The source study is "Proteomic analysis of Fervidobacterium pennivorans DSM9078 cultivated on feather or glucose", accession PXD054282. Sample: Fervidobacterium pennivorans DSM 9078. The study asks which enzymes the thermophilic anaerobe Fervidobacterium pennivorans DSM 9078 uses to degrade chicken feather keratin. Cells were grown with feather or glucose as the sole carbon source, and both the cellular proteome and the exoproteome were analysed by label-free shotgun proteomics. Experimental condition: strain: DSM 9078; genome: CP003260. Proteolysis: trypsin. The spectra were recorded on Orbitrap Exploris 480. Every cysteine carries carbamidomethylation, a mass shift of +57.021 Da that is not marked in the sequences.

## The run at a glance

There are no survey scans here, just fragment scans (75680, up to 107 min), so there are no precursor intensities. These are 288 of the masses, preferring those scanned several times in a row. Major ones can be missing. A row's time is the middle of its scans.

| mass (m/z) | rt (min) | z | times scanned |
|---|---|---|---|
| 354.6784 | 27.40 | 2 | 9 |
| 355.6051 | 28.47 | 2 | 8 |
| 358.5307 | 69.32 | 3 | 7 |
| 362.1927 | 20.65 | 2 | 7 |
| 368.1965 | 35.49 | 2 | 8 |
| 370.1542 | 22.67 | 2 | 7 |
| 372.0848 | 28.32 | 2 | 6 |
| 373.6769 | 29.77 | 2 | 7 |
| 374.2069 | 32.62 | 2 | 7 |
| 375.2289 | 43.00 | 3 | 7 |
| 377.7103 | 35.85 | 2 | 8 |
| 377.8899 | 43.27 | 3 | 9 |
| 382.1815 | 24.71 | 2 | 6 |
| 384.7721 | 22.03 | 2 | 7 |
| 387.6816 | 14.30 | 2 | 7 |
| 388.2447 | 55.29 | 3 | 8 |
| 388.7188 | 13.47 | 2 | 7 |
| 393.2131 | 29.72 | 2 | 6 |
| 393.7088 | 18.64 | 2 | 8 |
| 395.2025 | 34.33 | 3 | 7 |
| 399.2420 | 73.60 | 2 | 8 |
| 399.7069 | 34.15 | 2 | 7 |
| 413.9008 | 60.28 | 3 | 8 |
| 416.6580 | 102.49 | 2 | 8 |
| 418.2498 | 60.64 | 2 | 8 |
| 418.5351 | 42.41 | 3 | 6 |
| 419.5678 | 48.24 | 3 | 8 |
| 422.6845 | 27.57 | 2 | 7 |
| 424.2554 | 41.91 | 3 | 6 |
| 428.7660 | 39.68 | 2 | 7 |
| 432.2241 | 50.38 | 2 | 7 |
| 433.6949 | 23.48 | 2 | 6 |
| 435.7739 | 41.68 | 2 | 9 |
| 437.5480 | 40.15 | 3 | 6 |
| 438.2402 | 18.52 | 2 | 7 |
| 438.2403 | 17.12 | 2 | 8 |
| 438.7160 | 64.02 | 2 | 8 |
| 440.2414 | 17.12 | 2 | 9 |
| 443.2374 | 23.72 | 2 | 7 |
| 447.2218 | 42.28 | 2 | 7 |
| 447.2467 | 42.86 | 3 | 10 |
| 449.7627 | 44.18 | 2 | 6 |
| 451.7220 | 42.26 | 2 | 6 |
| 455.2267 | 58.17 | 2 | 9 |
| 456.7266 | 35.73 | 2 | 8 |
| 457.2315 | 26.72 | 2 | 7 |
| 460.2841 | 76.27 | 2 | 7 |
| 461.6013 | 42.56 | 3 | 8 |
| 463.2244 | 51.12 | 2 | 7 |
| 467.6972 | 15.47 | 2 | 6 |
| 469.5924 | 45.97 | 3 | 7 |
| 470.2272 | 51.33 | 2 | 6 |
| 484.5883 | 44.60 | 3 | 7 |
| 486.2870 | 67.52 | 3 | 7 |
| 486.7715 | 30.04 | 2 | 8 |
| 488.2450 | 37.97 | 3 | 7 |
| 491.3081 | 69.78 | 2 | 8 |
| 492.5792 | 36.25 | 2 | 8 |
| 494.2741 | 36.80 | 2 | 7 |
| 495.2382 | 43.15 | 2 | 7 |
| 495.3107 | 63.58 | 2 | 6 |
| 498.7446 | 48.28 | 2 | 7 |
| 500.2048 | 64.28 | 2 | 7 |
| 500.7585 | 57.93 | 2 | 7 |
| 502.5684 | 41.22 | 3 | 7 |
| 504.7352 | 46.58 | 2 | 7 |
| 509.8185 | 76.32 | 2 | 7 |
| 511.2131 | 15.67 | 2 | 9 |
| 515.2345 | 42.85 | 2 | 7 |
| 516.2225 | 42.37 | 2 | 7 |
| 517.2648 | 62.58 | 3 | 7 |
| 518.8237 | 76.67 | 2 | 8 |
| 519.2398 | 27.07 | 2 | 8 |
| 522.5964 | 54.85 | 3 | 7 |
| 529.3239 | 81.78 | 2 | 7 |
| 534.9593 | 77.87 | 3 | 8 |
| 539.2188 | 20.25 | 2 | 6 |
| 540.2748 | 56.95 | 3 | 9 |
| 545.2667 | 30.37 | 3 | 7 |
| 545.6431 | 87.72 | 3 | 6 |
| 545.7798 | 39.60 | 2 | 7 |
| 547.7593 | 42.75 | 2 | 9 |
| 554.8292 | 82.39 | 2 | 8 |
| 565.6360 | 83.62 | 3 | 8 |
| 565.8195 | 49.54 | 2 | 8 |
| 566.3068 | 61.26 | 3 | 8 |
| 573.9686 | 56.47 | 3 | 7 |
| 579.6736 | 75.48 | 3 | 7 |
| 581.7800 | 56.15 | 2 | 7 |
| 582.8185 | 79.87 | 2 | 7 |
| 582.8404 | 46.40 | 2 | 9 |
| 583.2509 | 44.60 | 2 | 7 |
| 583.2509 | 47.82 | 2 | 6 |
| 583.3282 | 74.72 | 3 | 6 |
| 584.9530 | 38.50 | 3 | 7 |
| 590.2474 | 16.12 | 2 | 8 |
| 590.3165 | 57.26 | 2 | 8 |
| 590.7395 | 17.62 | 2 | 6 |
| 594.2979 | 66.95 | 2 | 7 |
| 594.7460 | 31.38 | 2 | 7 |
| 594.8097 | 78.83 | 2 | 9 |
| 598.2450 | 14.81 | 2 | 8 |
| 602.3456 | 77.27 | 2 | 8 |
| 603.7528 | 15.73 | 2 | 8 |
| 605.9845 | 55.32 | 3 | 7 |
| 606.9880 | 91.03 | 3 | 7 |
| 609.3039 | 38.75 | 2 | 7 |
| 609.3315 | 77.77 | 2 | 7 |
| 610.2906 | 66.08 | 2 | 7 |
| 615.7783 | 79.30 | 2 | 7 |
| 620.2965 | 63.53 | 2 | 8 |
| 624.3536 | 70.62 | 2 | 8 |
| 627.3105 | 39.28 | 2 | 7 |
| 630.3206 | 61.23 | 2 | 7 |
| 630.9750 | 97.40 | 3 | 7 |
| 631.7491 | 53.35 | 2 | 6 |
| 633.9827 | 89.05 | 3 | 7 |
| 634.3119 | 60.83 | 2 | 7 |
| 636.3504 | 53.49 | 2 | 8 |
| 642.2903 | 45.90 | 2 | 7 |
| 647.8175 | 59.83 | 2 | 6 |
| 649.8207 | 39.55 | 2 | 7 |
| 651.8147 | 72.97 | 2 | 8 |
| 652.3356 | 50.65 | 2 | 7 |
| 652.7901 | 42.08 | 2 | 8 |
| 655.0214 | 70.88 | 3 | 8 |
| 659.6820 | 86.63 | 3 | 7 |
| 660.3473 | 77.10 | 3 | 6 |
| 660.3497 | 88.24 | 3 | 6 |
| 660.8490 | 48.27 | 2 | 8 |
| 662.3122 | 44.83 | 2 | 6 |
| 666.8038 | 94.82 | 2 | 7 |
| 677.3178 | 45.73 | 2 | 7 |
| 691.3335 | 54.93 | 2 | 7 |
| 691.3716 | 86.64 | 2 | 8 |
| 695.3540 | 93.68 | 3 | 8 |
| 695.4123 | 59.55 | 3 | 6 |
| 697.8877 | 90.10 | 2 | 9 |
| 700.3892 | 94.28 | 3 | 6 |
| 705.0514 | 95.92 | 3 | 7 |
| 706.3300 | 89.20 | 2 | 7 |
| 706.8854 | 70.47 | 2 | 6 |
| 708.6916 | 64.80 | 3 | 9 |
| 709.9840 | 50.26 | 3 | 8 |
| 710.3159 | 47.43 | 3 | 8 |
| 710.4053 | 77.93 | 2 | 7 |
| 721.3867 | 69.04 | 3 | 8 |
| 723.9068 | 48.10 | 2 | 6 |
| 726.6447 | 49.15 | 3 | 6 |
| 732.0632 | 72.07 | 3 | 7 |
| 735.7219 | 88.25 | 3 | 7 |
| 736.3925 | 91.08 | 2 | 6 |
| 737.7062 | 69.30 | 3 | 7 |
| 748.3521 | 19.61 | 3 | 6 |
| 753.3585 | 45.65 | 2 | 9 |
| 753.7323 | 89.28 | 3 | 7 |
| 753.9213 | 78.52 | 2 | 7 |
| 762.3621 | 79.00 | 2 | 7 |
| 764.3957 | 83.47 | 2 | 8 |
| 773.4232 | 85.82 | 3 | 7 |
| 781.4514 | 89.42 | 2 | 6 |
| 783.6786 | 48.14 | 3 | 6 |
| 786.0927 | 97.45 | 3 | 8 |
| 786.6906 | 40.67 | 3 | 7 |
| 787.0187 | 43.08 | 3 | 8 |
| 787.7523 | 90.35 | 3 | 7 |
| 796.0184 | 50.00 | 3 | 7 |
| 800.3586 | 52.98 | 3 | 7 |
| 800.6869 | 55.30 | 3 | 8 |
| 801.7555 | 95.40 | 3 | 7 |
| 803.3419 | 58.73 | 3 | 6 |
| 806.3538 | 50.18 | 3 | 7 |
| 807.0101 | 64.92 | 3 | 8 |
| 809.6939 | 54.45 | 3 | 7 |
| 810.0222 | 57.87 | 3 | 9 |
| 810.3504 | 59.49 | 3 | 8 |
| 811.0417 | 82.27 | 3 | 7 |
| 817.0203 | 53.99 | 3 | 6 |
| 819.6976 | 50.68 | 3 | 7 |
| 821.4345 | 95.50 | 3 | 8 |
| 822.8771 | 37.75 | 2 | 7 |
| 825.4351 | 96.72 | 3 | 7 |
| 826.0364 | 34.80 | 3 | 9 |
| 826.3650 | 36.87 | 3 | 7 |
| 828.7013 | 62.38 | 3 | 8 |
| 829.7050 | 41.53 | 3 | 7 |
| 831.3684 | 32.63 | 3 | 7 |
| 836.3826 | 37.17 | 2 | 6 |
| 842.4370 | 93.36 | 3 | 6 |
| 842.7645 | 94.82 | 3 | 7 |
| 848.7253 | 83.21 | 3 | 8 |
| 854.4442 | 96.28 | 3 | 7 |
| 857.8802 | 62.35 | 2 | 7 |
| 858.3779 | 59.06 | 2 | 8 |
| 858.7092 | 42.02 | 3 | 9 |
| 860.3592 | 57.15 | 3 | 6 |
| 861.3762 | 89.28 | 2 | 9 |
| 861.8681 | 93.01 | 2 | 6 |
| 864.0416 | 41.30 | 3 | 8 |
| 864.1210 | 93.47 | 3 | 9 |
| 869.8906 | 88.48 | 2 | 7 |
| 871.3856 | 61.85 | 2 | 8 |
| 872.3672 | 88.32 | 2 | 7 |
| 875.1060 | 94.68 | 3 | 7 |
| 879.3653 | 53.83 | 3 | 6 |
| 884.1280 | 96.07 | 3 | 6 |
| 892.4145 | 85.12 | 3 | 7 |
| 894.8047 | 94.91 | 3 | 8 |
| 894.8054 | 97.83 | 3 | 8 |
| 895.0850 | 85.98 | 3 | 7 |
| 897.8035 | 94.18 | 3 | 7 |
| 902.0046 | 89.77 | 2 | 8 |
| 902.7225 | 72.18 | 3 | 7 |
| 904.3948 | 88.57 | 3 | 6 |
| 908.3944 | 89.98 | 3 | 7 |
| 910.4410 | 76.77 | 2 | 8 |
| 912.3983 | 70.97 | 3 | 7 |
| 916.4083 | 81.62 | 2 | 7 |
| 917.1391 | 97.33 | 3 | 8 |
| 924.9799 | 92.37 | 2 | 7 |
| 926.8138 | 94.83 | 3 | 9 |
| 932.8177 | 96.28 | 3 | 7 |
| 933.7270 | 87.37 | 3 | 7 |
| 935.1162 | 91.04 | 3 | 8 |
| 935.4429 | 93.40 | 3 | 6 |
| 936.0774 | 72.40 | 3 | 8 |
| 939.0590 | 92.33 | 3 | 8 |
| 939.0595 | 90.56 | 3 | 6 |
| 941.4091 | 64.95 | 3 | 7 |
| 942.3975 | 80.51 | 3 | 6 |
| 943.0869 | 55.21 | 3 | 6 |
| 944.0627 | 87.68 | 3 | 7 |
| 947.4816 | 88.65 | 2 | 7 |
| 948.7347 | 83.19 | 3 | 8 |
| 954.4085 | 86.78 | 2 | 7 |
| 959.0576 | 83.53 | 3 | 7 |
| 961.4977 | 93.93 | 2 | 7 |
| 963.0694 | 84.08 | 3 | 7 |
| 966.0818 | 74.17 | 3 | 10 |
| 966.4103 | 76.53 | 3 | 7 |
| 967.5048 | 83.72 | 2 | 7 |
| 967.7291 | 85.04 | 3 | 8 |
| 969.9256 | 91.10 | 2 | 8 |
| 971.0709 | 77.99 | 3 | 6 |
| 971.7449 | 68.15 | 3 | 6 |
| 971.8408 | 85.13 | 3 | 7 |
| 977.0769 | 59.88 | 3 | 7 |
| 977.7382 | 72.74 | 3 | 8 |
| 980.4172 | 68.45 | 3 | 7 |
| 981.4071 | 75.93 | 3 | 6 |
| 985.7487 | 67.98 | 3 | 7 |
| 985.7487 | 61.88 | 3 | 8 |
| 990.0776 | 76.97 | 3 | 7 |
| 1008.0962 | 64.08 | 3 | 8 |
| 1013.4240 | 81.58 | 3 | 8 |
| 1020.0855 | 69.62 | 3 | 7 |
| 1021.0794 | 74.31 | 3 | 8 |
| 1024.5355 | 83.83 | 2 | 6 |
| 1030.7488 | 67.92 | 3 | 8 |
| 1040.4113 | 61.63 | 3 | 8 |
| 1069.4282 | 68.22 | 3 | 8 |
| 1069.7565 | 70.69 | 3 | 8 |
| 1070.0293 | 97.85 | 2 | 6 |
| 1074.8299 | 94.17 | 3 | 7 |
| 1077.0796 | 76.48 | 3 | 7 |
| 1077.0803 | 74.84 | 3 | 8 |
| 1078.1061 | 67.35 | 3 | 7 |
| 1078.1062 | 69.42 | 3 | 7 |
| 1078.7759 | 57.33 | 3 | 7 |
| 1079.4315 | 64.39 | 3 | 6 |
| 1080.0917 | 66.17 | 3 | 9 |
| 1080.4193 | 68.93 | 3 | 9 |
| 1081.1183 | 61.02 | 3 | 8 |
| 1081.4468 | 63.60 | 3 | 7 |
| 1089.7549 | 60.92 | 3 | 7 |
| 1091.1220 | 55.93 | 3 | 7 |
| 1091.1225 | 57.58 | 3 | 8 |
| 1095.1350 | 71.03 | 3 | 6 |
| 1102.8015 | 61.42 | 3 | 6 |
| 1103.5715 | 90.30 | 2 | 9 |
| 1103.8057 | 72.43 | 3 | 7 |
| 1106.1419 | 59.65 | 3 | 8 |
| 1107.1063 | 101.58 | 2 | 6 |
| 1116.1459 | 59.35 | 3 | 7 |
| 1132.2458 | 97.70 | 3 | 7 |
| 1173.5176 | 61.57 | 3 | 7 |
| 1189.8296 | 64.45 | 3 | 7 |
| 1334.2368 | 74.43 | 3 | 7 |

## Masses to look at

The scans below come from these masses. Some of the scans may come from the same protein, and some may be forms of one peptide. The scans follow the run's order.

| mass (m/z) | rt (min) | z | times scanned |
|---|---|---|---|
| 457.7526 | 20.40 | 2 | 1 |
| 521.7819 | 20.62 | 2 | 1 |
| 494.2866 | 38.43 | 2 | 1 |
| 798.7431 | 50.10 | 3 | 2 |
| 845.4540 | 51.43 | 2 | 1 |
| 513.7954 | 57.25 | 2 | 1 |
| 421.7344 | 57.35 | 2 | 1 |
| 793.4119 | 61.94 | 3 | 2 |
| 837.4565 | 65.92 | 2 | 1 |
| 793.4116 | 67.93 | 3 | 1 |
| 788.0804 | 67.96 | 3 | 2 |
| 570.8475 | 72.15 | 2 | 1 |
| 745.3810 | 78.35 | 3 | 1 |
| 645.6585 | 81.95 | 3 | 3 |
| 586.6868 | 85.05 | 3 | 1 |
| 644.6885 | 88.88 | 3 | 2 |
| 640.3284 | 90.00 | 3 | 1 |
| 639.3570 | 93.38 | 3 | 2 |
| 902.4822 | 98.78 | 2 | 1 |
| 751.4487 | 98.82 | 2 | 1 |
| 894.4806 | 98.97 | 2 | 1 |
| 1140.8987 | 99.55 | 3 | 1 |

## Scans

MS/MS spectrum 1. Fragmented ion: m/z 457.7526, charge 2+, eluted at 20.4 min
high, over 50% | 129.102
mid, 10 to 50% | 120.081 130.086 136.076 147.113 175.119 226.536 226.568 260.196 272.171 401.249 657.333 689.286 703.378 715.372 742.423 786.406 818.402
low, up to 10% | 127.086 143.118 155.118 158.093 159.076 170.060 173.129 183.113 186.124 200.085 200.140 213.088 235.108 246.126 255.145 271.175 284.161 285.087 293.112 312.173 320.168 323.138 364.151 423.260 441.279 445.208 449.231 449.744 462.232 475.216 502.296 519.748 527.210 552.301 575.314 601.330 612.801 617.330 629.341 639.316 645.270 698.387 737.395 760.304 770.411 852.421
Annotated peaks: 147.113 y1+ +K, 260.196 y2+ +L, 423.260 y3+ +Y, 552.301 y4+ +E, 715.372 y5+ +Y, 786.406 y6+ +A, 200.140 b2+ +KA, 129.102 y1-H2O+, 130.086 y1-NH3+, 183.113 b2-NH3+, 475.216 b4-NH3+, 364.151 int. AYE, 527.210 int. AYEY, 136.076 imm Y
Top candidate: KAYEYLK (confident)

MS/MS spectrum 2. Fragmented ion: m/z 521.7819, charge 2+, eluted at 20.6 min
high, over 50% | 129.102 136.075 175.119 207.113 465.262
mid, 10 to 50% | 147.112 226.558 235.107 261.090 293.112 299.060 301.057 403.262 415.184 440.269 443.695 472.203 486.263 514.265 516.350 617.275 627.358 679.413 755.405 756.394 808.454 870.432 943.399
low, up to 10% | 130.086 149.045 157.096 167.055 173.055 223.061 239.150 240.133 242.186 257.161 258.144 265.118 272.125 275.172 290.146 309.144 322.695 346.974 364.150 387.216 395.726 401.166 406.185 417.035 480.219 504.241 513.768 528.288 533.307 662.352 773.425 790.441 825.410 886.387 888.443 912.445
Annotated peaks: 147.112 y1+ +K, 275.172 y2+ +Q, 403.262 y3+ +K, 516.350 y4+ +L, 679.413 y5+ +Y, 808.454 y6+ +E, 486.263 y7++ +Y, 235.107 b2+ +AY, 364.150 b3+ +E, 129.102 y1-H2O+, 130.086 y1-NH3+, 257.161 y2-H2O+, 258.144 y2-NH3+, 790.441 y6-H2O+, 395.726 y6-H2O++, 207.113 a2+, 533.307 int. YLKQ, 136.075 imm Y
Top candidate: AYEYLKQK (confident)
Looks chimeric with: DGVEVVRDR [z=2] - 173.055 b2+, 175.119 y1+, 272.125 b3+, 290.146 y2+, 401.166 b4+, 755.405 b7+, 773.425 y6+, 870.432 b8+

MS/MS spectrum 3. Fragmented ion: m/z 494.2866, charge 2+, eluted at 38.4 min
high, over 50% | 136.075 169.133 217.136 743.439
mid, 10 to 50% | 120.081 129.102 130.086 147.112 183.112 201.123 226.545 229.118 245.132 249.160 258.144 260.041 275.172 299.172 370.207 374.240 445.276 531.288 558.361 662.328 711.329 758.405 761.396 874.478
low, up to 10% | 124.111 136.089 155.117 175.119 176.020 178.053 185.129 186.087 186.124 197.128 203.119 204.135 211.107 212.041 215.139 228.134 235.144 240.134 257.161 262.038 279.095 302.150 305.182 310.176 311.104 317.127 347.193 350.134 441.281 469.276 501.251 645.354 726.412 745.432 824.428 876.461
Annotated peaks: 147.112 y1+ +K, 275.172 y2+ +Q, 374.240 y3+ +V, 445.276 y4+ +A, 558.361 y5+ +L, 743.439 y7+ +GQ, 874.478 y8+ +M, 245.132 b2+ +LM, 302.150 b3+ +G, 129.102 y1-H2O+, 130.086 y1-NH3+, 257.161 y2-H2O+, 258.144 y2-NH3+, 726.412 y7-NH3+, 824.428 b8-NH3+, 217.136 a2+, 299.172 int. GQL, 317.127 int. MGQ, 370.207 int. GQLA
Top candidate: LMGQLAVQK (confident)

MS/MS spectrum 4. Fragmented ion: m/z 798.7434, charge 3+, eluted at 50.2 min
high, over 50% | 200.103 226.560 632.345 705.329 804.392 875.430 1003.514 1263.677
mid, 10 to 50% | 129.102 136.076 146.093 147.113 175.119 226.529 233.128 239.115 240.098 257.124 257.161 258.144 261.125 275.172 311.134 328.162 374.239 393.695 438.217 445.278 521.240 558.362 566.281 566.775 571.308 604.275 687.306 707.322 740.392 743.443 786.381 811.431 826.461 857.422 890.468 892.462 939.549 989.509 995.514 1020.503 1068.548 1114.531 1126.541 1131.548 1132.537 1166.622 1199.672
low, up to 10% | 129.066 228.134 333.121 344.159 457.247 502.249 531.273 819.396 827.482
Against scan 3, this peptide measures about 1406.65 Da heavier. Shared peaks include scan 3's y1+, y2+, y3+, y4+, y5+ and y7+.
Annotated peaks: 147.113 y1+ +K, 275.172 y2+ +Q, 374.239 y3+ +V, 445.278 y4+ +A, 558.362 y5+ +L, 743.443 y7+ +GQ, 1166.622 y10+ +YLM[Oxidation], 1263.677 y11+ +P, 632.345 y11++, 604.275 b6+, 705.329 b7+ +T, 804.392 b8+ +V, 875.430 b9+ +A, 438.217 b9++, 502.249 b10++ +Q, 1131.548 b11+ +Q, 566.281 b11++, 129.102 y1-H2O+, 257.161 y2-H2O+, 258.144 y2-NH3+, 344.159 b7-H2O++, 740.392 b8-CH4SO+, 786.381 b8-H2O+, 393.695 b8-H2O++, 811.431 b9-CH4SO+, 857.422 b9-H2O+, 1114.531 b11-NH3+, 200.103 int. AQ, 228.134 int. VQ, 233.128 int. PY-CO, 257.124 int. QQ, 261.125 int. PY, 328.162 int. AQQ, 333.121 int. M[Oxidation]GQ, 521.240 int. PYLM[Oxidation], 136.076 imm Y
Top candidate: KGEM[Oxidation]AATVAQQPYLM[Oxidation]GQLAVQK (confident)

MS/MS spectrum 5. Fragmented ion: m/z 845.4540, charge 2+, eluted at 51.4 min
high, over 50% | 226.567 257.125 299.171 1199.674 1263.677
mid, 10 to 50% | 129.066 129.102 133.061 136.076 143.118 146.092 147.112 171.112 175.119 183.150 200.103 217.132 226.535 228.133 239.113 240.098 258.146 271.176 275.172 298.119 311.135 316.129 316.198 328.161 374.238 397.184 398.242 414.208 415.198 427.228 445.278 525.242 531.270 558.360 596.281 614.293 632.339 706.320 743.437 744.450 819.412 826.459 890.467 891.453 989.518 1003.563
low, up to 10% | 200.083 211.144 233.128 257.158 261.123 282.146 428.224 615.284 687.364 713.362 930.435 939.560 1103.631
Compared with scan 4, this peptide measures about 704.31 Da lighter. Shared peaks include that scan's y1+, y2+, y3+, y4+, y5+, y7+, y11+ and y11++. Moved by the same mass: that scan's b9+ to 171.112 (b2+ here), b11+ to 427.228 (b4+ here).
Annotated peaks: 147.112 y1+ +K, 275.172 y2+ +Q, 374.238 y3+ +V, 445.278 y4+ +A, 558.360 y5+ +L, 743.437 y7+ +GQ, 890.467 y8+ +M[Oxidation], 1003.563 y9+ +L, 1263.677 y11+ +PY, 632.339 y11++, 171.112 b2+ +VA, 299.171 b3+ +Q, 427.228 b4+ +Q, 129.102 y1-H2O+, 257.158 y2-H2O+, 258.146 y2-NH3+, 939.560 y9-CH4SO+, 1199.674 y11-CH4SO+, 282.146 b3-NH3+, 930.435 b8-NH3+, 143.118 a2+, 271.176 a3+, 328.161 int. AQQ, 706.320 int. PYLM[Oxidation]GQ, 136.076 imm Y
Top candidate: VAQQPYLM[Oxidation]GQLAVQK (confident)

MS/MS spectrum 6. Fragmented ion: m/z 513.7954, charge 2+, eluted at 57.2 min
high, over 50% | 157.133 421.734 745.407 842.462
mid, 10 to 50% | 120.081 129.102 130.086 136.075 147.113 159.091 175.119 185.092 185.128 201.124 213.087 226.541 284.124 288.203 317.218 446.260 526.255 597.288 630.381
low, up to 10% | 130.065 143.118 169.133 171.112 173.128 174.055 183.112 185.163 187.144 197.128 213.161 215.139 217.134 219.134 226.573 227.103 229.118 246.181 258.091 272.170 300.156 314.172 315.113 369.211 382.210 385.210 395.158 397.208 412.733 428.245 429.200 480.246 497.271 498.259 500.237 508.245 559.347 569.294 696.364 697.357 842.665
Annotated peaks: 147.113 y1+ +K, 246.181 y2+ +V, 317.218 y3+ +A, 446.260 y4+ +E, 559.347 y5+ +L, 630.381 y6+ +A, 745.407 y7+ +D, 842.462 y8+ +P, 421.734 y8++, 185.128 b2+ +AI, 397.208 b4+ +PD, 129.102 y1-H2O+, 130.086 y1-NH3+, 428.245 y4-H2O+, 412.733 y8-H2O++, 157.133 a2+, 369.211 a4+, 143.118 int. AV-CO, 171.112 int. AV, 185.092 int. PD-CO, 213.087 int. PD, 284.124 int. PDA, 300.156 int. DAL, 314.172 int. ALE, 385.210 int. ALEA, 429.200 int. DALE, 597.288 int. PDALEA
Top candidate: AIPDALEAVK (confident)

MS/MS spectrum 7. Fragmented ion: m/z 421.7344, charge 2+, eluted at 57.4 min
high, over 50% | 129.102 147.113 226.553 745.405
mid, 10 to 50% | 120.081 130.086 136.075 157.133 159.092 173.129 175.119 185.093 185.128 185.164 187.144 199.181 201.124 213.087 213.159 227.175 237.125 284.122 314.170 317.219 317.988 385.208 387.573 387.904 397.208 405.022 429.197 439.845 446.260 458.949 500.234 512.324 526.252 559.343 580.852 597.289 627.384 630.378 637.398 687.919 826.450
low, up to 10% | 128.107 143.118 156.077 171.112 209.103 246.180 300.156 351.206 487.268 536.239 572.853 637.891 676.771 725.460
Compared with scan 6, this peptide measures about 184.12 Da lighter. Recurring here: scan 6's y1+, y2+, y3+, y4+, y5+, y6+ and y7+. Shifted by that mass: that scan's b4+ to 213.087 (b2+ here).
Annotated peaks: 147.113 y1+ +K, 246.180 y2+ +V, 317.219 y3+ +A, 446.260 y4+ +E, 559.343 y5+ +L, 630.378 y6+ +A, 745.405 y7+ +D, 213.087 b2+ +PD, 284.122 b3+ +A, 397.208 b4+ +L, 526.252 b5+ +E, 597.289 b6+ +A, 129.102 y1-H2O+, 130.086 y1-NH3+, 185.093 a2+, 300.156 int. DAL, 314.170 int. ALE, 385.208 int. ALEA, 429.197 int. DALE
Top candidate: PDALEAVK (confident)

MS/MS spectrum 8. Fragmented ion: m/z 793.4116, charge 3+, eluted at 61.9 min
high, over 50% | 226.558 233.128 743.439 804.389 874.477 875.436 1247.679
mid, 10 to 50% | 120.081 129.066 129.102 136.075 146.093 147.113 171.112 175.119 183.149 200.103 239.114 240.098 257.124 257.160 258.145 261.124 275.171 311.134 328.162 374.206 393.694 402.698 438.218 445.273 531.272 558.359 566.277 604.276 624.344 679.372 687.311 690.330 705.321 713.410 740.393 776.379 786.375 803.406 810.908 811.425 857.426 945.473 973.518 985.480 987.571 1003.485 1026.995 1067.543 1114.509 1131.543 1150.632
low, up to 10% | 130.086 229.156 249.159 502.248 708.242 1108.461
Against scan 4, this peptide measures about 16.00 Da lighter. The peaks in common include scan 4's b10++, b11+, b11++, y1+, y2+, y4+, y5+ and y7+. Shifted by that mass, divided by the ion's charge: that scan's y10+ to 1150.632, y11+ to 1247.679, y11++ to 624.344.
Annotated peaks: 147.113 y1+ +K, 275.171 y2+ +Q, 445.273 y4+ +AV, 558.359 y5+ +L, 743.439 y7+ +GQ, 874.477 y8+ +M, 987.571 y9+ +L, 1150.632 y10+ +Y, 1247.679 y11+ +P, 624.344 y11++, 604.276 b6+, 705.321 b7+ +T, 804.389 b8+ +V, 402.698 b8++, 875.436 b9+ +A, 438.218 b9++, 1003.485 b10+ +Q, 502.248 b10++, 1131.543 b11+ +Q, 566.277 b11++, 129.102 y1-H2O+, 130.086 y1-NH3+, 257.160 y2-H2O+, 258.145 y2-NH3+, 687.311 b7-H2O+, 740.393 b8-CH4SO+, 786.375 b8-H2O+, 393.694 b8-H2O++, 811.425 b9-CH4SO+, 857.426 b9-H2O+, 985.480 b10-H2O+, 1067.543 b11-CH4SO+, 1114.509 b11-NH3+, 171.112 int. VA, 200.103 int. AQ, 233.128 int. PY-CO, 257.124 int. QQ, 261.124 int. PY, 328.162 int. AQQ, 374.206 int. PYL, 690.330 int. PYLMGQ, 136.075 imm Y
Top candidate: KGEM[Oxidation]AATVAQQPYLMGQLAVQK (confident)

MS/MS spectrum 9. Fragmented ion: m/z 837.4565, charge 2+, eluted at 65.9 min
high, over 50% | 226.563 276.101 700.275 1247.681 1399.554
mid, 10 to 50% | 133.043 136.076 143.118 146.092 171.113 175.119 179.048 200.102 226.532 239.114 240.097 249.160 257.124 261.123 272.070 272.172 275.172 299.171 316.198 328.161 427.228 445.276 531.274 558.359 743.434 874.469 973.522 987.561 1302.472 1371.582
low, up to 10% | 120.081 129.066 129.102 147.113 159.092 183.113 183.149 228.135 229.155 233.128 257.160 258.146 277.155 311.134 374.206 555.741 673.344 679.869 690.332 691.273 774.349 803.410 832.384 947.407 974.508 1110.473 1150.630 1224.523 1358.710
Relative to scan 5, the neutral mass is about 15.99 Da lighter. Shared peaks include that scan's b2+, b3+, b4+, y1+, y2+, y4+, y5+ and y7+. Shifted by that mass: scan 5's y8+ to 874.469, y9+ to 987.561, y11+ to 1247.681.
Annotated peaks: 147.113 y1+ +K, 275.172 y2+ +Q, 445.276 y4+ +AV, 558.359 y5+ +L, 743.434 y7+ +GQ, 874.469 y8+ +M, 987.561 y9+ +L, 1150.630 y10+ +Y, 1247.681 y11+ +P, 171.113 b2+ +VA, 299.171 b3+ +Q, 427.228 b4+ +Q, 129.102 y1-H2O+, 257.160 y2-H2O+, 258.146 y2-NH3+, 1358.710 y12-NH3+, 143.118 a2+, 328.161 int. AQQ, 374.206 int. PYL, 136.076 imm Y
Top candidate: VAQQPYLMGQLAVQK (confident)

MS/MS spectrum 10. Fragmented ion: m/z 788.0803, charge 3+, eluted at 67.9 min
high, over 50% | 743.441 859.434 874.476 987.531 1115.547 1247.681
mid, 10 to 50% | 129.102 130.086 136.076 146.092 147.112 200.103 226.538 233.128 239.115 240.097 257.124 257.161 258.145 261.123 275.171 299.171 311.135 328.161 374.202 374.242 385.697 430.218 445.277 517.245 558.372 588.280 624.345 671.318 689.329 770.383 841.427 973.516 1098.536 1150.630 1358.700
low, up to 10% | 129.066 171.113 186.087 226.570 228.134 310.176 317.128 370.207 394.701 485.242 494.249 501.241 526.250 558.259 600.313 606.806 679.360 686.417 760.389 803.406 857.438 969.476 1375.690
Relative to scan 8, this peptide measures about 15.99 Da lighter. Shared peaks include that scan's y1+, y2+, y4+, y7+, y8+, y10+, y11+ and y11++. Shifted by that mass, divided by the ion's charge: scan 8's b6+ to 588.280, b7+ to 689.329, b8++ to 394.701, b9+ to 859.434, b9++ to 430.218.
Annotated peaks: 147.112 y1+ +K, 275.171 y2+ +Q, 374.242 y3+ +V, 445.277 y4+ +A, 686.417 y6+ +QL, 743.441 y7+ +G, 874.476 y8+ +M, 1150.630 y10+ +YL, 1247.681 y11+ +P, 624.345 y11++, 517.245 b5+, 588.280 b6+ +A, 689.329 b7+ +T, 394.701 b8++ +V, 859.434 b9+ +A, 430.218 b9++, 494.249 b10++ +Q, 1115.547 b11+ +Q, 606.806 b12++ +P, 129.102 y1-H2O+, 130.086 y1-NH3+, 257.161 y2-H2O+, 258.145 y2-NH3+, 1358.700 y12-NH3+, 671.318 b7-H2O+, 770.383 b8-H2O+, 385.697 b8-H2O++, 841.427 b9-H2O+, 969.476 b10-H2O+, 485.242 b10-H2O++, 1098.536 b11-NH3+, 171.113 int. VA, 186.087 int. GQ, 200.103 int. AQ, 228.134 int. VQ, 233.128 int. PY-CO, 257.124 int. QQ, 261.123 int. PY, 299.171 int. VAQ, 317.128 int. MGQ, 328.161 int. AQQ, 370.207 int. GQLA, 136.076 imm Y
Top candidate: KGEMAATVAQQPYLMGQLAVQK (confident)

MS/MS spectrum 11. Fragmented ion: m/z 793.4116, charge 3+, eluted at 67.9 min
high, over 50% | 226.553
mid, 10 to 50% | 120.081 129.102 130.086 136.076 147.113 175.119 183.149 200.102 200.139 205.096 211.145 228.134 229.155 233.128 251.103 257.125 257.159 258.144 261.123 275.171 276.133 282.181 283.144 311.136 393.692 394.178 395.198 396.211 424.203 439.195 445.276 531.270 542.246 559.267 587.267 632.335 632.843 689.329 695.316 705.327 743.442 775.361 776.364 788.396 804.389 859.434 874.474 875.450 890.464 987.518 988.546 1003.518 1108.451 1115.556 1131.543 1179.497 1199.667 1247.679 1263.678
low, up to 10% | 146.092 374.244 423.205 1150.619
The same precursor as scan 8, but 6 min later. A modification may sit on another residue here, which would move the fragments between the two sites. The peaks in common include that scan's y1+, y2+, y4+ and y7+.
Annotated peaks: 147.113 y1+ +K, 275.171 y2+ +Q, 374.244 y3+ +V, 445.276 y4+ +A, 743.442 y7+ +GQL, 1263.678 y11+, 632.335 y11++, 689.329 b7+, 788.396 b8+ +V, 859.434 b9+ +A, 1115.556 b11+ +QQ, 129.102 y1-H2O+, 130.086 y1-NH3+, 257.159 y2-H2O+, 258.144 y2-NH3+, 136.076 imm Y
Top candidate: KGEMAATVAQQPYLM[Oxidation]GQLAVQK (possible) / KGEM[Oxidation]AATVAQQPYLMGQLAVQK (unlikely)

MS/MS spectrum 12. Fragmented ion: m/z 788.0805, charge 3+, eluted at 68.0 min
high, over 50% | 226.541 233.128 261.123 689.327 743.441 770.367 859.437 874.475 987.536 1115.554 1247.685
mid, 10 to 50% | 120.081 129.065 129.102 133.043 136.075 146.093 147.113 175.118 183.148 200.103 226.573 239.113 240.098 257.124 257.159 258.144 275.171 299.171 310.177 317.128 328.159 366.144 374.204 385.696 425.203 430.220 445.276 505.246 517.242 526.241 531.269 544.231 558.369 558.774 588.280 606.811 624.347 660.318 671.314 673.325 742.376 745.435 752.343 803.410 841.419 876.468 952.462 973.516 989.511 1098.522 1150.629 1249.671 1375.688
The same precursor as scan 10 and at about the same time. The peaks in common include scan 10's y1+, y2+, y4+, y7+, y8+, y10+, y11+ and y11++.
Annotated peaks: 147.113 y1+ +K, 275.171 y2+ +Q, 445.276 y4+ +AV, 558.369 y5+ +L, 743.441 y7+ +GQ, 874.475 y8+ +M, 1150.629 y10+ +YL, 1247.685 y11+ +P, 624.347 y11++, 517.242 b5+, 588.280 b6+ +A, 689.327 b7+ +T, 859.437 b9+ +VA, 430.220 b9++, 1115.554 b11+ +QQ, 606.811 b12++ +P, 1375.688 b13+ +Y, 129.102 y1-H2O+, 257.159 y2-H2O+, 258.144 y2-NH3+, 671.314 b7-H2O+, 385.696 b8-H2O++, 841.419 b9-H2O+, 1098.522 b11-NH3+, 200.103 int. AQ, 233.128 int. PY-CO, 257.124 int. QQ, 261.123 int. PY, 299.171 int. VAQ, 317.128 int. MGQ, 328.159 int. AQQ, 505.246 int. PYLM, 136.075 imm Y
Top candidate: KGEMAATVAQQPYLMGQLAVQK (confident)

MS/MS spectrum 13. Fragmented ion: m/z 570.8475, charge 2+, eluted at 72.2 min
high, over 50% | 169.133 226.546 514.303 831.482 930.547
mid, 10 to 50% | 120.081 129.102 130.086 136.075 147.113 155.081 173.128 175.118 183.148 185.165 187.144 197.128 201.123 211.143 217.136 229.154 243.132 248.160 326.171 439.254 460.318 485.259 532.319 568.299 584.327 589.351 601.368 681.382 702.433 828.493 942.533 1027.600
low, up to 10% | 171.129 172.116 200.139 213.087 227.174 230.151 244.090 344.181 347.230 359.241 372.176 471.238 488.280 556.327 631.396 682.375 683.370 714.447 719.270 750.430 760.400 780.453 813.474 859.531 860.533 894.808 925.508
Annotated peaks: 147.113 y1+ +K, 248.160 y2+ +T, 347.230 y3+ +V, 460.318 y4+ +L, 589.351 y5+ +E, 702.433 y6+ +L, 831.482 y7+ +E, 930.547 y8+ +V, 1027.600 y9+ +P, 514.303 y9++, 211.143 b2+ +IP, 439.254 b4+ +VE, 681.382 b6+ +LE, 129.102 y1-H2O+, 130.086 y1-NH3+, 230.151 y2-H2O+, 813.474 y7-H2O+, 183.148 a2+, 169.133 int. PV-CO, 173.128 int. VT-CO, 197.128 int. PV, 201.123 int. VT, 243.132 int. EL, 326.171 int. PVE, 372.176 int. ELE, 485.259 int. ELEL, 568.299 int. PVELE
Top candidate: IPVELELVTK (confident)

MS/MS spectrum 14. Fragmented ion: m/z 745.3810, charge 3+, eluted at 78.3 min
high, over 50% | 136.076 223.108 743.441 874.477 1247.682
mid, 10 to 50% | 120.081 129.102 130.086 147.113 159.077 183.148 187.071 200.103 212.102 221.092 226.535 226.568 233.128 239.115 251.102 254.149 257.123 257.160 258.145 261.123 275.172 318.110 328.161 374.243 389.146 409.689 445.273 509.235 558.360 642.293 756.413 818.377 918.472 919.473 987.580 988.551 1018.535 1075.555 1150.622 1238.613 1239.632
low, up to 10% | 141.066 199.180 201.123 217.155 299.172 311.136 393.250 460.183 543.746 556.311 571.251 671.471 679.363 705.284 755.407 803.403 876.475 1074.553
Against scan 10, the neutral mass is about 128.10 Da lighter. Shared peaks include scan 10's y1+, y2+, y3+, y4+, y7+, y8+, y10+ and y11+. Moved by the same mass: that scan's b5+ to 389.146 (b4+ here), b6+ to 460.183 (b5+ here).
Annotated peaks: 147.113 y1+ +K, 275.172 y2+ +Q, 374.243 y3+ +V, 445.273 y4+ +A, 558.360 y5+ +L, 743.441 y7+ +GQ, 874.477 y8+ +M, 987.580 y9+ +L, 1150.622 y10+ +Y, 1247.682 y11+ +P, 187.071 b2+ +GE, 318.110 b3+ +M, 389.146 b4+ +A, 460.183 b5+ +A, 129.102 y1-H2O+, 130.086 y1-NH3+, 257.160 y2-H2O+, 258.145 y2-NH3+, 642.293 b7-H2O+, 159.077 a2+, 200.103 int. AQ, 201.123 int. TV, 233.128 int. PY-CO, 257.123 int. QQ, 261.123 int. PY, 299.172 int. VAQ, 328.161 int. AQQ, 136.076 imm Y
Top candidate: GEMAATVAQQPYLMGQLAVQK (confident)
Looks chimeric with: SYYGVYAQYFVK [z=2] - 251.102 b2+, 393.250 y3+, 556.311 y4+, 755.407 y6+, 918.472 y7+, 1074.553 y9+

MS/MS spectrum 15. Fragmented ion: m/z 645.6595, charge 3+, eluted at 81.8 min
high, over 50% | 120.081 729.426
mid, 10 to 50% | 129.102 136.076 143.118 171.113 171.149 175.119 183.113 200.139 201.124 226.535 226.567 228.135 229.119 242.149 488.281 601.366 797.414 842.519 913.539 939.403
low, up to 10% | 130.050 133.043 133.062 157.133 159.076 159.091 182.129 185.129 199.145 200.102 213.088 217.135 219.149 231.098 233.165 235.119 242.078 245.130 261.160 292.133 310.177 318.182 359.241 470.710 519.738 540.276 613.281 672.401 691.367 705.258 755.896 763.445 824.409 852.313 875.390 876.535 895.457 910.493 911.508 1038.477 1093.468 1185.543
Annotated peaks: 175.119 y1+ +R, 359.241 y3+ +AI, 488.281 y4+ +E, 601.366 y5+ +I, 672.401 y6+ +A, 729.426 y7+ +G, 842.519 y8+ +L, 913.539 y9+ +A, 171.113 b2+ +AV, 318.182 b3+ +F, 875.390 b8+, 1093.468 b10+ +M[Oxidation]A, 143.118 a2+, 157.133 int. AL-CO, 185.129 int. AL, 200.102 int. AQ, 242.149 int. ALG, 120.081 imm F
Top candidate: AVFAQNDEM[Oxidation]ALGAIEAIR (confident)

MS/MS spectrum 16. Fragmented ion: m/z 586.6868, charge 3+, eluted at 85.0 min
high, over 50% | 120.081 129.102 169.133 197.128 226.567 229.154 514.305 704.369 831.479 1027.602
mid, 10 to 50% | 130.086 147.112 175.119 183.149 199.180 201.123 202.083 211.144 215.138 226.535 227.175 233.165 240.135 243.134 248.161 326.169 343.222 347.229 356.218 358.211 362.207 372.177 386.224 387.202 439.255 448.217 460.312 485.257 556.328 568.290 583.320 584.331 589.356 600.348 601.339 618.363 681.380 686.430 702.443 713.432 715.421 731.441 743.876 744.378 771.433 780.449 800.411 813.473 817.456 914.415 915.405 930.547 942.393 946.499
Against scan 13, the neutral mass is about 617.36 Da heavier. Shared peaks include that scan's y3+, y4+, y5+, y6+, y7+, y8+, y9+ and y9++.
Annotated peaks: 147.112 y1+ +K, 248.161 y2+ +T, 347.229 y3+ +V, 460.312 y4+ +L, 589.356 y5+ +E, 702.443 y6+ +L, 831.479 y7+ +E, 930.547 y8+ +V, 1027.602 y9+ +P, 514.305 y9++, 358.211 b3+ +QKT, 618.363 b5+ +IF, 731.441 b6+ +I, 129.102 y1-H2O+, 130.086 y1-NH3+, 813.473 y7-H2O+, 240.135 b2-NH3+, 120.081 b2-H2O++, 600.348 b5-H2O+, 601.339 b5-NH3+, 713.432 b6-H2O+, 326.169 int. PVE, 362.207 int. TIF, 372.177 int. ELE, 439.255 int. IPVE, 485.257 int. ELEL, 681.380 int. PVELEL
Top candidate: QKTIFIPVELELVTK (confident)
Looks chimeric with: ILEIPGFEVR [z=2] - 175.119 y1+, 227.175 b2+, 356.218 b3+, 704.369 y6+, 817.456 y7+, 946.499 y8+

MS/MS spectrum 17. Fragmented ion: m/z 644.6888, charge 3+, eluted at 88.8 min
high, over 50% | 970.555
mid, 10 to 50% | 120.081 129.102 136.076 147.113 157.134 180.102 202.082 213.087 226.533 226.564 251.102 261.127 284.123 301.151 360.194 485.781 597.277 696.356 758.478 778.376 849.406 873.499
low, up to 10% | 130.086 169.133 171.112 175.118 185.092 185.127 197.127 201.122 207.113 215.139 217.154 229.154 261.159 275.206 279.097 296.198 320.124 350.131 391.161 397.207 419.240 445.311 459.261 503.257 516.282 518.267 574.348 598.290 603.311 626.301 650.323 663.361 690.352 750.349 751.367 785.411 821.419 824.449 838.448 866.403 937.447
Annotated peaks: 147.113 y1+ +K, 275.206 y2+ +K, 445.311 y4+ +AV, 574.348 y5+ +E, 758.478 y7+ +AL, 873.499 y8+ +D, 970.555 y9+ +P, 485.781 y9++, 261.127 b2+ +IM[Oxidation], 360.194 b3+ +V, 459.261 b4+ +V, 516.282 b5+ +G, 778.376 b7+ +FD, 849.406 b8+ +A, 129.102 y1-H2O+, 130.086 y1-NH3+, 197.127 b2-CH4SO+, 296.198 b3-CH4SO+, 785.411 b8-CH4SO+, 821.419 a8+, 157.134 int. AI-CO, 171.112 int. AV, 185.092 int. PD-CO, 185.127 int. AI, 213.087 int. PD, 284.123 int. PDA, 320.124 int. GFD, 391.161 int. GFDA, 397.207 int. DAIP, 120.081 imm F
Top candidate: IM[Oxidation]VVGFDAIPDALEAVKK (confident)

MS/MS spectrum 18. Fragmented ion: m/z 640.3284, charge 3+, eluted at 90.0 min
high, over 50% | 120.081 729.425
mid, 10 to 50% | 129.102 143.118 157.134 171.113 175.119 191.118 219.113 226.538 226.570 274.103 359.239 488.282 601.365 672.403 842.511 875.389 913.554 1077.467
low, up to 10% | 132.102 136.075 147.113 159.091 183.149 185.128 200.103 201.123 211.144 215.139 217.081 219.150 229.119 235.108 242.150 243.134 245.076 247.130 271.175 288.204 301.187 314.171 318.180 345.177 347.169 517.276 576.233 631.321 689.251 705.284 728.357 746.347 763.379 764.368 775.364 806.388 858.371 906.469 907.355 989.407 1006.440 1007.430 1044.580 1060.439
Relative to scan 15, this peptide measures about 15.99 Da lighter. Recurring here: that scan's y1+, y3+, y4+, y5+, y6+, y7+, y8+ and y9+. Moved by the same mass: scan 15's b10+ to 1077.467.
Annotated peaks: 175.119 y1+ +R, 288.204 y2+ +I, 359.239 y3+ +A, 488.282 y4+ +E, 601.365 y5+ +I, 301.187 y5++, 672.403 y6+ +A, 729.425 y7+ +G, 842.511 y8+ +L, 913.554 y9+ +A, 1044.580 y10+ +M, 171.113 b2+ +AV, 318.180 b3+ +F, 517.276 b5+ +AQ, 631.321 b6+ +N, 746.347 b7+ +D, 875.389 b8+ +E, 1077.467 b10+ +MA, 271.175 y2-NH3+, 858.371 b8-NH3+, 989.407 b9-NH3+, 1060.439 b10-NH3+, 143.118 a2+, 157.134 int. AL-CO, 185.128 int. AL, 191.118 int. FA-CO, 200.103 int. AQ, 215.139 int. IE-CO, 217.081 int. DE-CO, 219.113 int. FA, 242.150 int. ALG, 243.134 int. IE, 245.076 int. DE, 314.171 int. AIE, 347.169 int. FAQ, 120.081 imm F
Top candidate: AVFAQNDEMALGAIEAIR (confident)

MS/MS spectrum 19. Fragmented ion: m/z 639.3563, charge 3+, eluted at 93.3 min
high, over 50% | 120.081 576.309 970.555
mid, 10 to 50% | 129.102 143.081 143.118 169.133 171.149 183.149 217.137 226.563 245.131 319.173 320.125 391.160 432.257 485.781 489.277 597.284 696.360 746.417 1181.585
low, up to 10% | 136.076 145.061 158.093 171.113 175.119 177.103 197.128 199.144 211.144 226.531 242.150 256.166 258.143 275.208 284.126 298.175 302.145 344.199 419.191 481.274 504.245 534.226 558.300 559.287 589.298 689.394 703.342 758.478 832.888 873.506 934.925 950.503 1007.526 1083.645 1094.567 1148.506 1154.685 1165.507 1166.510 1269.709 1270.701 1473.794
Compared with scan 17, the neutral mass is about 16.00 Da lighter. The peaks in common include scan 17's y2+, y7+, y8+, y9+ and y9++. Moved by the same mass: that scan's b2+ to 245.131, b3+ to 344.199.
Annotated peaks: 275.208 y2+ +KK, 758.478 y7+, 873.506 y8+ +D, 970.555 y9+ +P, 485.781 y9++, 1083.645 y10+ +I, 1154.685 y11+ +A, 1269.709 y12+ +D, 1473.794 y14+ +GF, 245.131 b2+ +IM, 344.199 b3+ +V, 129.102 y1-H2O+, 217.137 a2+, 256.166 int. VVG, 284.126 int. PDA, 320.125 int. GFD, 391.160 int. GFDA, 419.191 int. VGFD, 597.284 int. PDALEA, 120.081 imm F
Top candidate: IMVVGFDAIPDALEAVKK (confident)

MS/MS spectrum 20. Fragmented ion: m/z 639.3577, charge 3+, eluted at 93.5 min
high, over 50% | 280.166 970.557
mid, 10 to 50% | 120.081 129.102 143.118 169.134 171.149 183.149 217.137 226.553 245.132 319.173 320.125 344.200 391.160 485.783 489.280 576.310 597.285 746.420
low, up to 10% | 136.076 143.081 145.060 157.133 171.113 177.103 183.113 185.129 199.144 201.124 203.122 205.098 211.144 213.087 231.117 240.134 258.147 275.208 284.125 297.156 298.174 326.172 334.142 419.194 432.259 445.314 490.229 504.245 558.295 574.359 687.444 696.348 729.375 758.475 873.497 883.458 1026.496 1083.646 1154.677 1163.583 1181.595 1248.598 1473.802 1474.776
The same precursor as scan 19 and at about the same time. Shared peaks include scan 19's y2+, y7+, y8+, y9+, y9++, y10+, y11+ and y14+.
Annotated peaks: 275.208 y2+ +KK, 445.314 y4+ +AV, 574.359 y5+ +E, 687.444 y6+ +L, 758.475 y7+ +A, 873.497 y8+ +D, 970.557 y9+ +P, 485.783 y9++, 1083.646 y10+ +I, 1154.677 y11+ +A, 1473.802 y14+ +GFD, 245.132 b2+ +IM, 344.200 b3+ +V, 129.102 y1-H2O+, 217.137 a2+, 284.125 int. PDA, 320.125 int. GFD, 326.172 int. IPD, 334.142 int. FDA, 391.160 int. GFDA, 419.194 int. VGFD, 597.285 int. PDALEA, 120.081 imm F
Top candidate: IMVVGFDAIPDALEAVKK (confident)

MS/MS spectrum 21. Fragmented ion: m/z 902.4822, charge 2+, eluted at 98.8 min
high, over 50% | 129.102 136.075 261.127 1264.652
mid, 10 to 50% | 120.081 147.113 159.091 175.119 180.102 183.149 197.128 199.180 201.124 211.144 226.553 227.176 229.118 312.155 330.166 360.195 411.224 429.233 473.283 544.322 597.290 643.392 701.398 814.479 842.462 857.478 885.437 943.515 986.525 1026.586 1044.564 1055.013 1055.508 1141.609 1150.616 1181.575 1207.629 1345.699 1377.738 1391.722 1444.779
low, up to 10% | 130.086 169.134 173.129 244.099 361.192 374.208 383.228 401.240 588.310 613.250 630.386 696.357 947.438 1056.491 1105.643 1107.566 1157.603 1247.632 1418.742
Against scan 17, this peptide measures about 128.09 Da lighter. Recurring here: that scan's b2+, b3+ and y1+. Shifted by that mass: scan 17's y7+ to 630.386 (y6+ here), y9+ to 842.462 (y8+ here).
Annotated peaks: 147.113 y1+ +K, 630.386 y6+, 842.462 y8+ +PD, 1026.586 y10+ +AI, 1141.609 y11+ +D, 1345.699 y13+ +GF, 1444.779 y14+ +V, 261.127 b2+ +IM[Oxidation], 360.195 b3+ +V, 129.102 y1-H2O+, 130.086 y1-NH3+, 429.233 y4-NH3+, 197.128 b2-CH4SO+, 597.290 int. PDALEA, 120.081 imm F
Top candidate: IM[Oxidation]VVGFDAIPDALEAVK (confident)

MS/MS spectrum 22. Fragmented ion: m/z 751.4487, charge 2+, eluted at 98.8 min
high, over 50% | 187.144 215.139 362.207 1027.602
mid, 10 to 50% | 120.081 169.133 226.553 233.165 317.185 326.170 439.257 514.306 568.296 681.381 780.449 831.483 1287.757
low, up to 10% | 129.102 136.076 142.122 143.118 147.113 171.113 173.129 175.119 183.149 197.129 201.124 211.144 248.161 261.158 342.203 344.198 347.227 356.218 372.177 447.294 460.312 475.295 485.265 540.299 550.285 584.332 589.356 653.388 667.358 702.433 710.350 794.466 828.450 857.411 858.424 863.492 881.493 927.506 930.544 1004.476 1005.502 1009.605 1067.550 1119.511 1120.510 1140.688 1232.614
Compared with scan 16, this peptide measures about 256.16 Da lighter. Recurring here: that scan's y3+, y4+, y5+, y6+, y7+, y8+, y9+ and y9++. Moved by the same mass: scan 16's b5+ to 362.207 (b3+ here), b6+ to 475.295 (b4+ here).
Annotated peaks: 147.113 y1+ +K, 248.161 y2+ +T, 347.227 y3+ +V, 460.312 y4+ +L, 589.356 y5+ +E, 702.433 y6+ +L, 831.483 y7+ +E, 930.544 y8+ +V, 1027.602 y9+ +P, 514.306 y9++, 1140.688 y10+ +I, 1287.757 y11+ +F, 215.139 b2+ +TI, 362.207 b3+ +F, 475.295 b4+ +I, 129.102 y1-H2O+, 1009.605 y9-H2O+, 197.129 b2-H2O+, 344.198 b3-H2O+, 187.144 a2+, 447.294 a4+, 173.129 int. VT-CO, 183.149 int. IP-CO, 201.124 int. VT, 211.144 int. IP, 233.165 int. IF-CO, 261.158 int. IF, 326.170 int. PVE, 342.203 int. VEL, 356.218 int. LEL, 372.177 int. ELE, 439.257 int. IPVE, 568.296 int. PVELE, 681.381 int. PVELEL, 120.081 imm F
Top candidate: TIFIPVELELVTK (confident)

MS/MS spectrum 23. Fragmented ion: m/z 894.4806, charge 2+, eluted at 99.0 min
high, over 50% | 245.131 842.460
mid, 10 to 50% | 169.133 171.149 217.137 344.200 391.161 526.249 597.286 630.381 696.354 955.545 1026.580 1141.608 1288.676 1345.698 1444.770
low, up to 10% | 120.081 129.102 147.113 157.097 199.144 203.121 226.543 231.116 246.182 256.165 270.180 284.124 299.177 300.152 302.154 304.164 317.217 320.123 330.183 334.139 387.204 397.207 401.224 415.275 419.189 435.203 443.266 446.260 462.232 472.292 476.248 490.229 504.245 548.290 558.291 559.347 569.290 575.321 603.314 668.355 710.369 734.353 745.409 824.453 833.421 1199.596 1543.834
Compared with scan 21, this peptide measures about 16.00 Da lighter. Recurring here: that scan's y1+, y6+, y8+, y10+, y11+, y13+ and y14+. Shifted by that mass: scan 21's b3+ to 344.200.
Annotated peaks: 147.113 y1+ +K, 246.182 y2+ +V, 317.217 y3+ +A, 446.260 y4+ +E, 559.347 y5+ +L, 630.381 y6+ +A, 745.409 y7+ +D, 842.460 y8+ +P, 955.545 y9+ +I, 1026.580 y10+ +A, 1141.608 y11+ +D, 1288.676 y12+ +F, 1345.698 y13+ +G, 1444.770 y14+ +V, 1543.834 y15+ +V, 245.131 b2+ +IM, 344.200 b3+ +V, 443.266 b4+ +V, 833.421 b8+, 129.102 y1-H2O+, 824.453 y8-H2O+, 217.137 a2+, 415.275 a4+, 157.097 int. VG, 171.149 int. VV-CO, 199.144 int. VV, 203.121 int. MV-CO, 231.116 int. MV, 256.165 int. VVG, 284.124 int. PDA, 300.152 int. DAI, 304.164 int. VGF, 320.123 int. GFD, 330.183 int. MVV, 334.139 int. FDA, 387.204 int. MVVG, 391.161 int. GFDA, 397.207 int. DAIP, 419.189 int. VGFD, 526.249 int. PDALE, 597.286 int. PDALEA, 120.081 imm F
Top candidate: IMVVGFDAIPDALEAVK (confident)

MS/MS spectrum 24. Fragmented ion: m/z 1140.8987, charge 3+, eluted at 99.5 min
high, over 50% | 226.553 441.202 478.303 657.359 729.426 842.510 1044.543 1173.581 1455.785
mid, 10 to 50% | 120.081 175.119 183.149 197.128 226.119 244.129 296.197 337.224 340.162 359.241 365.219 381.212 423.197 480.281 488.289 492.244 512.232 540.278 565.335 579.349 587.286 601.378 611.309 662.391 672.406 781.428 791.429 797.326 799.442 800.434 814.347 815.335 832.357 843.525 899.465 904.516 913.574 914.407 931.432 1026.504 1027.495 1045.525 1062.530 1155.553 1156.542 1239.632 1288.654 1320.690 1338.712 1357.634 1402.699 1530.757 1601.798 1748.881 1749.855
Relative to scan 18, this peptide measures about 1501.71 Da heavier. The peaks in common include that scan's y1+, y3+, y4+, y6+, y7+ and y8+.
Annotated peaks: 175.119 y1+ +R, 359.241 y3+ +AI, 488.289 y4+ +E, 672.406 y6+ +AI, 729.426 y7+ +G, 365.219 y7++, 842.510 y8+ +L, 1288.654 y12+, 1402.699 y13+ +N, 1530.757 y14+ +Q, 1601.798 y15+ +A, 1748.881 y16+ +F, 587.286 b5+, 899.465 b8+ +LQA, 1062.530 b9+ +Y, 441.202 int. PDID, 512.232 int. PDIDA, 120.081 imm F
Top candidate: VMENILQAYPDIDAVFAQNDEMALGAIEAIR (confident)

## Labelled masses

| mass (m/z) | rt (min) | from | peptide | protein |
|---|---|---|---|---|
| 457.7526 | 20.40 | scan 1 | KAYEYLK | Monosaccharide ABC transporter substrate-binding protein, CUT2 family (H9U9W4) |
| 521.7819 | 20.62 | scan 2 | AYEYLKQK | Monosaccharide ABC transporter substrate-binding protein, CUT2 family (H9U9W4) |
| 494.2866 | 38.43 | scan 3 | LMGQLAVQK | Monosaccharide ABC transporter substrate-binding protein, CUT2 family (H9U9W4) |
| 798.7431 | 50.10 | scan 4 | KGEM[Oxidation]AATVAQQPYLM[Oxidation]GQLAVQK | Monosaccharide ABC transporter substrate-binding protein, CUT2 family (H9U9W4) |
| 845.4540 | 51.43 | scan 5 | VAQQPYLM[Oxidation]GQLAVQK | Monosaccharide ABC transporter substrate-binding protein, CUT2 family (H9U9W4) |
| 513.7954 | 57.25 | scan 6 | AIPDALEAVK | Monosaccharide ABC transporter substrate-binding protein, CUT2 family (H9U9W4) |
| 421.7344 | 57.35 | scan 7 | PDALEAVK | Monosaccharide ABC transporter substrate-binding protein, CUT2 family (H9U9W4) |
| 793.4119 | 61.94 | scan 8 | KGEM[Oxidation]AATVAQQPYLMGQLAVQK | Monosaccharide ABC transporter substrate-binding protein, CUT2 family (H9U9W4) |
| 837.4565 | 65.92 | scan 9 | VAQQPYLMGQLAVQK | Monosaccharide ABC transporter substrate-binding protein, CUT2 family (H9U9W4) |
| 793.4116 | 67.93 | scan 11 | KGEMAATVAQQPYLM[Oxidation]GQLAVQK (site uncertain) | Monosaccharide ABC transporter substrate-binding protein, CUT2 family (H9U9W4) |
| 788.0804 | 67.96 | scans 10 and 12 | KGEMAATVAQQPYLMGQLAVQK | Monosaccharide ABC transporter substrate-binding protein, CUT2 family (H9U9W4) |
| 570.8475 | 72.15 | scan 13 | IPVELELVTK | Monosaccharide ABC transporter substrate-binding protein, CUT2 family (H9U9W4) |
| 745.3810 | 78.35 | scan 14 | GEMAATVAQQPYLMGQLAVQK | Monosaccharide ABC transporter substrate-binding protein, CUT2 family (H9U9W4) |
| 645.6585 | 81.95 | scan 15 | AVFAQNDEM[Oxidation]ALGAIEAIR | Monosaccharide ABC transporter substrate-binding protein, CUT2 family (H9U9W4) |
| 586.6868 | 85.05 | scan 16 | QKTIFIPVELELVTK | Monosaccharide ABC transporter substrate-binding protein, CUT2 family (H9U9W4) |
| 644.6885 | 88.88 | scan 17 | IM[Oxidation]VVGFDAIPDALEAVKK | Monosaccharide ABC transporter substrate-binding protein, CUT2 family (H9U9W4) |
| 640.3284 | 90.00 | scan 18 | AVFAQNDEMALGAIEAIR | Monosaccharide ABC transporter substrate-binding protein, CUT2 family (H9U9W4) |
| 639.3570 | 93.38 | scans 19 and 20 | IMVVGFDAIPDALEAVKK | Monosaccharide ABC transporter substrate-binding protein, CUT2 family (H9U9W4) |
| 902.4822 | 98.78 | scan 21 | IM[Oxidation]VVGFDAIPDALEAVK | Monosaccharide ABC transporter substrate-binding protein, CUT2 family (H9U9W4) |
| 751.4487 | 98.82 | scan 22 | TIFIPVELELVTK | Monosaccharide ABC transporter substrate-binding protein, CUT2 family (H9U9W4) |
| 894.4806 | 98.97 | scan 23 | IMVVGFDAIPDALEAVK | Monosaccharide ABC transporter substrate-binding protein, CUT2 family (H9U9W4) |
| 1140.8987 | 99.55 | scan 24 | VMENILQAYPDIDAVFAQNDEMALGAIEAIR | Monosaccharide ABC transporter substrate-binding protein, CUT2 family (H9U9W4) |

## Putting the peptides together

- Scans 1, 2, 3, 4, 5, 6, 7, 8, 9, 10, 11, 12, 13, 14, 15, 16, 17, 18, 19, 20, 21, 22, 23 and 24: 15 peptides of Monosaccharide ABC transporter substrate-binding protein, CUT2 family (Ferpe_0154, H9U9W4). These scans cover residues 191-221 and 229-288 of its 290 residues.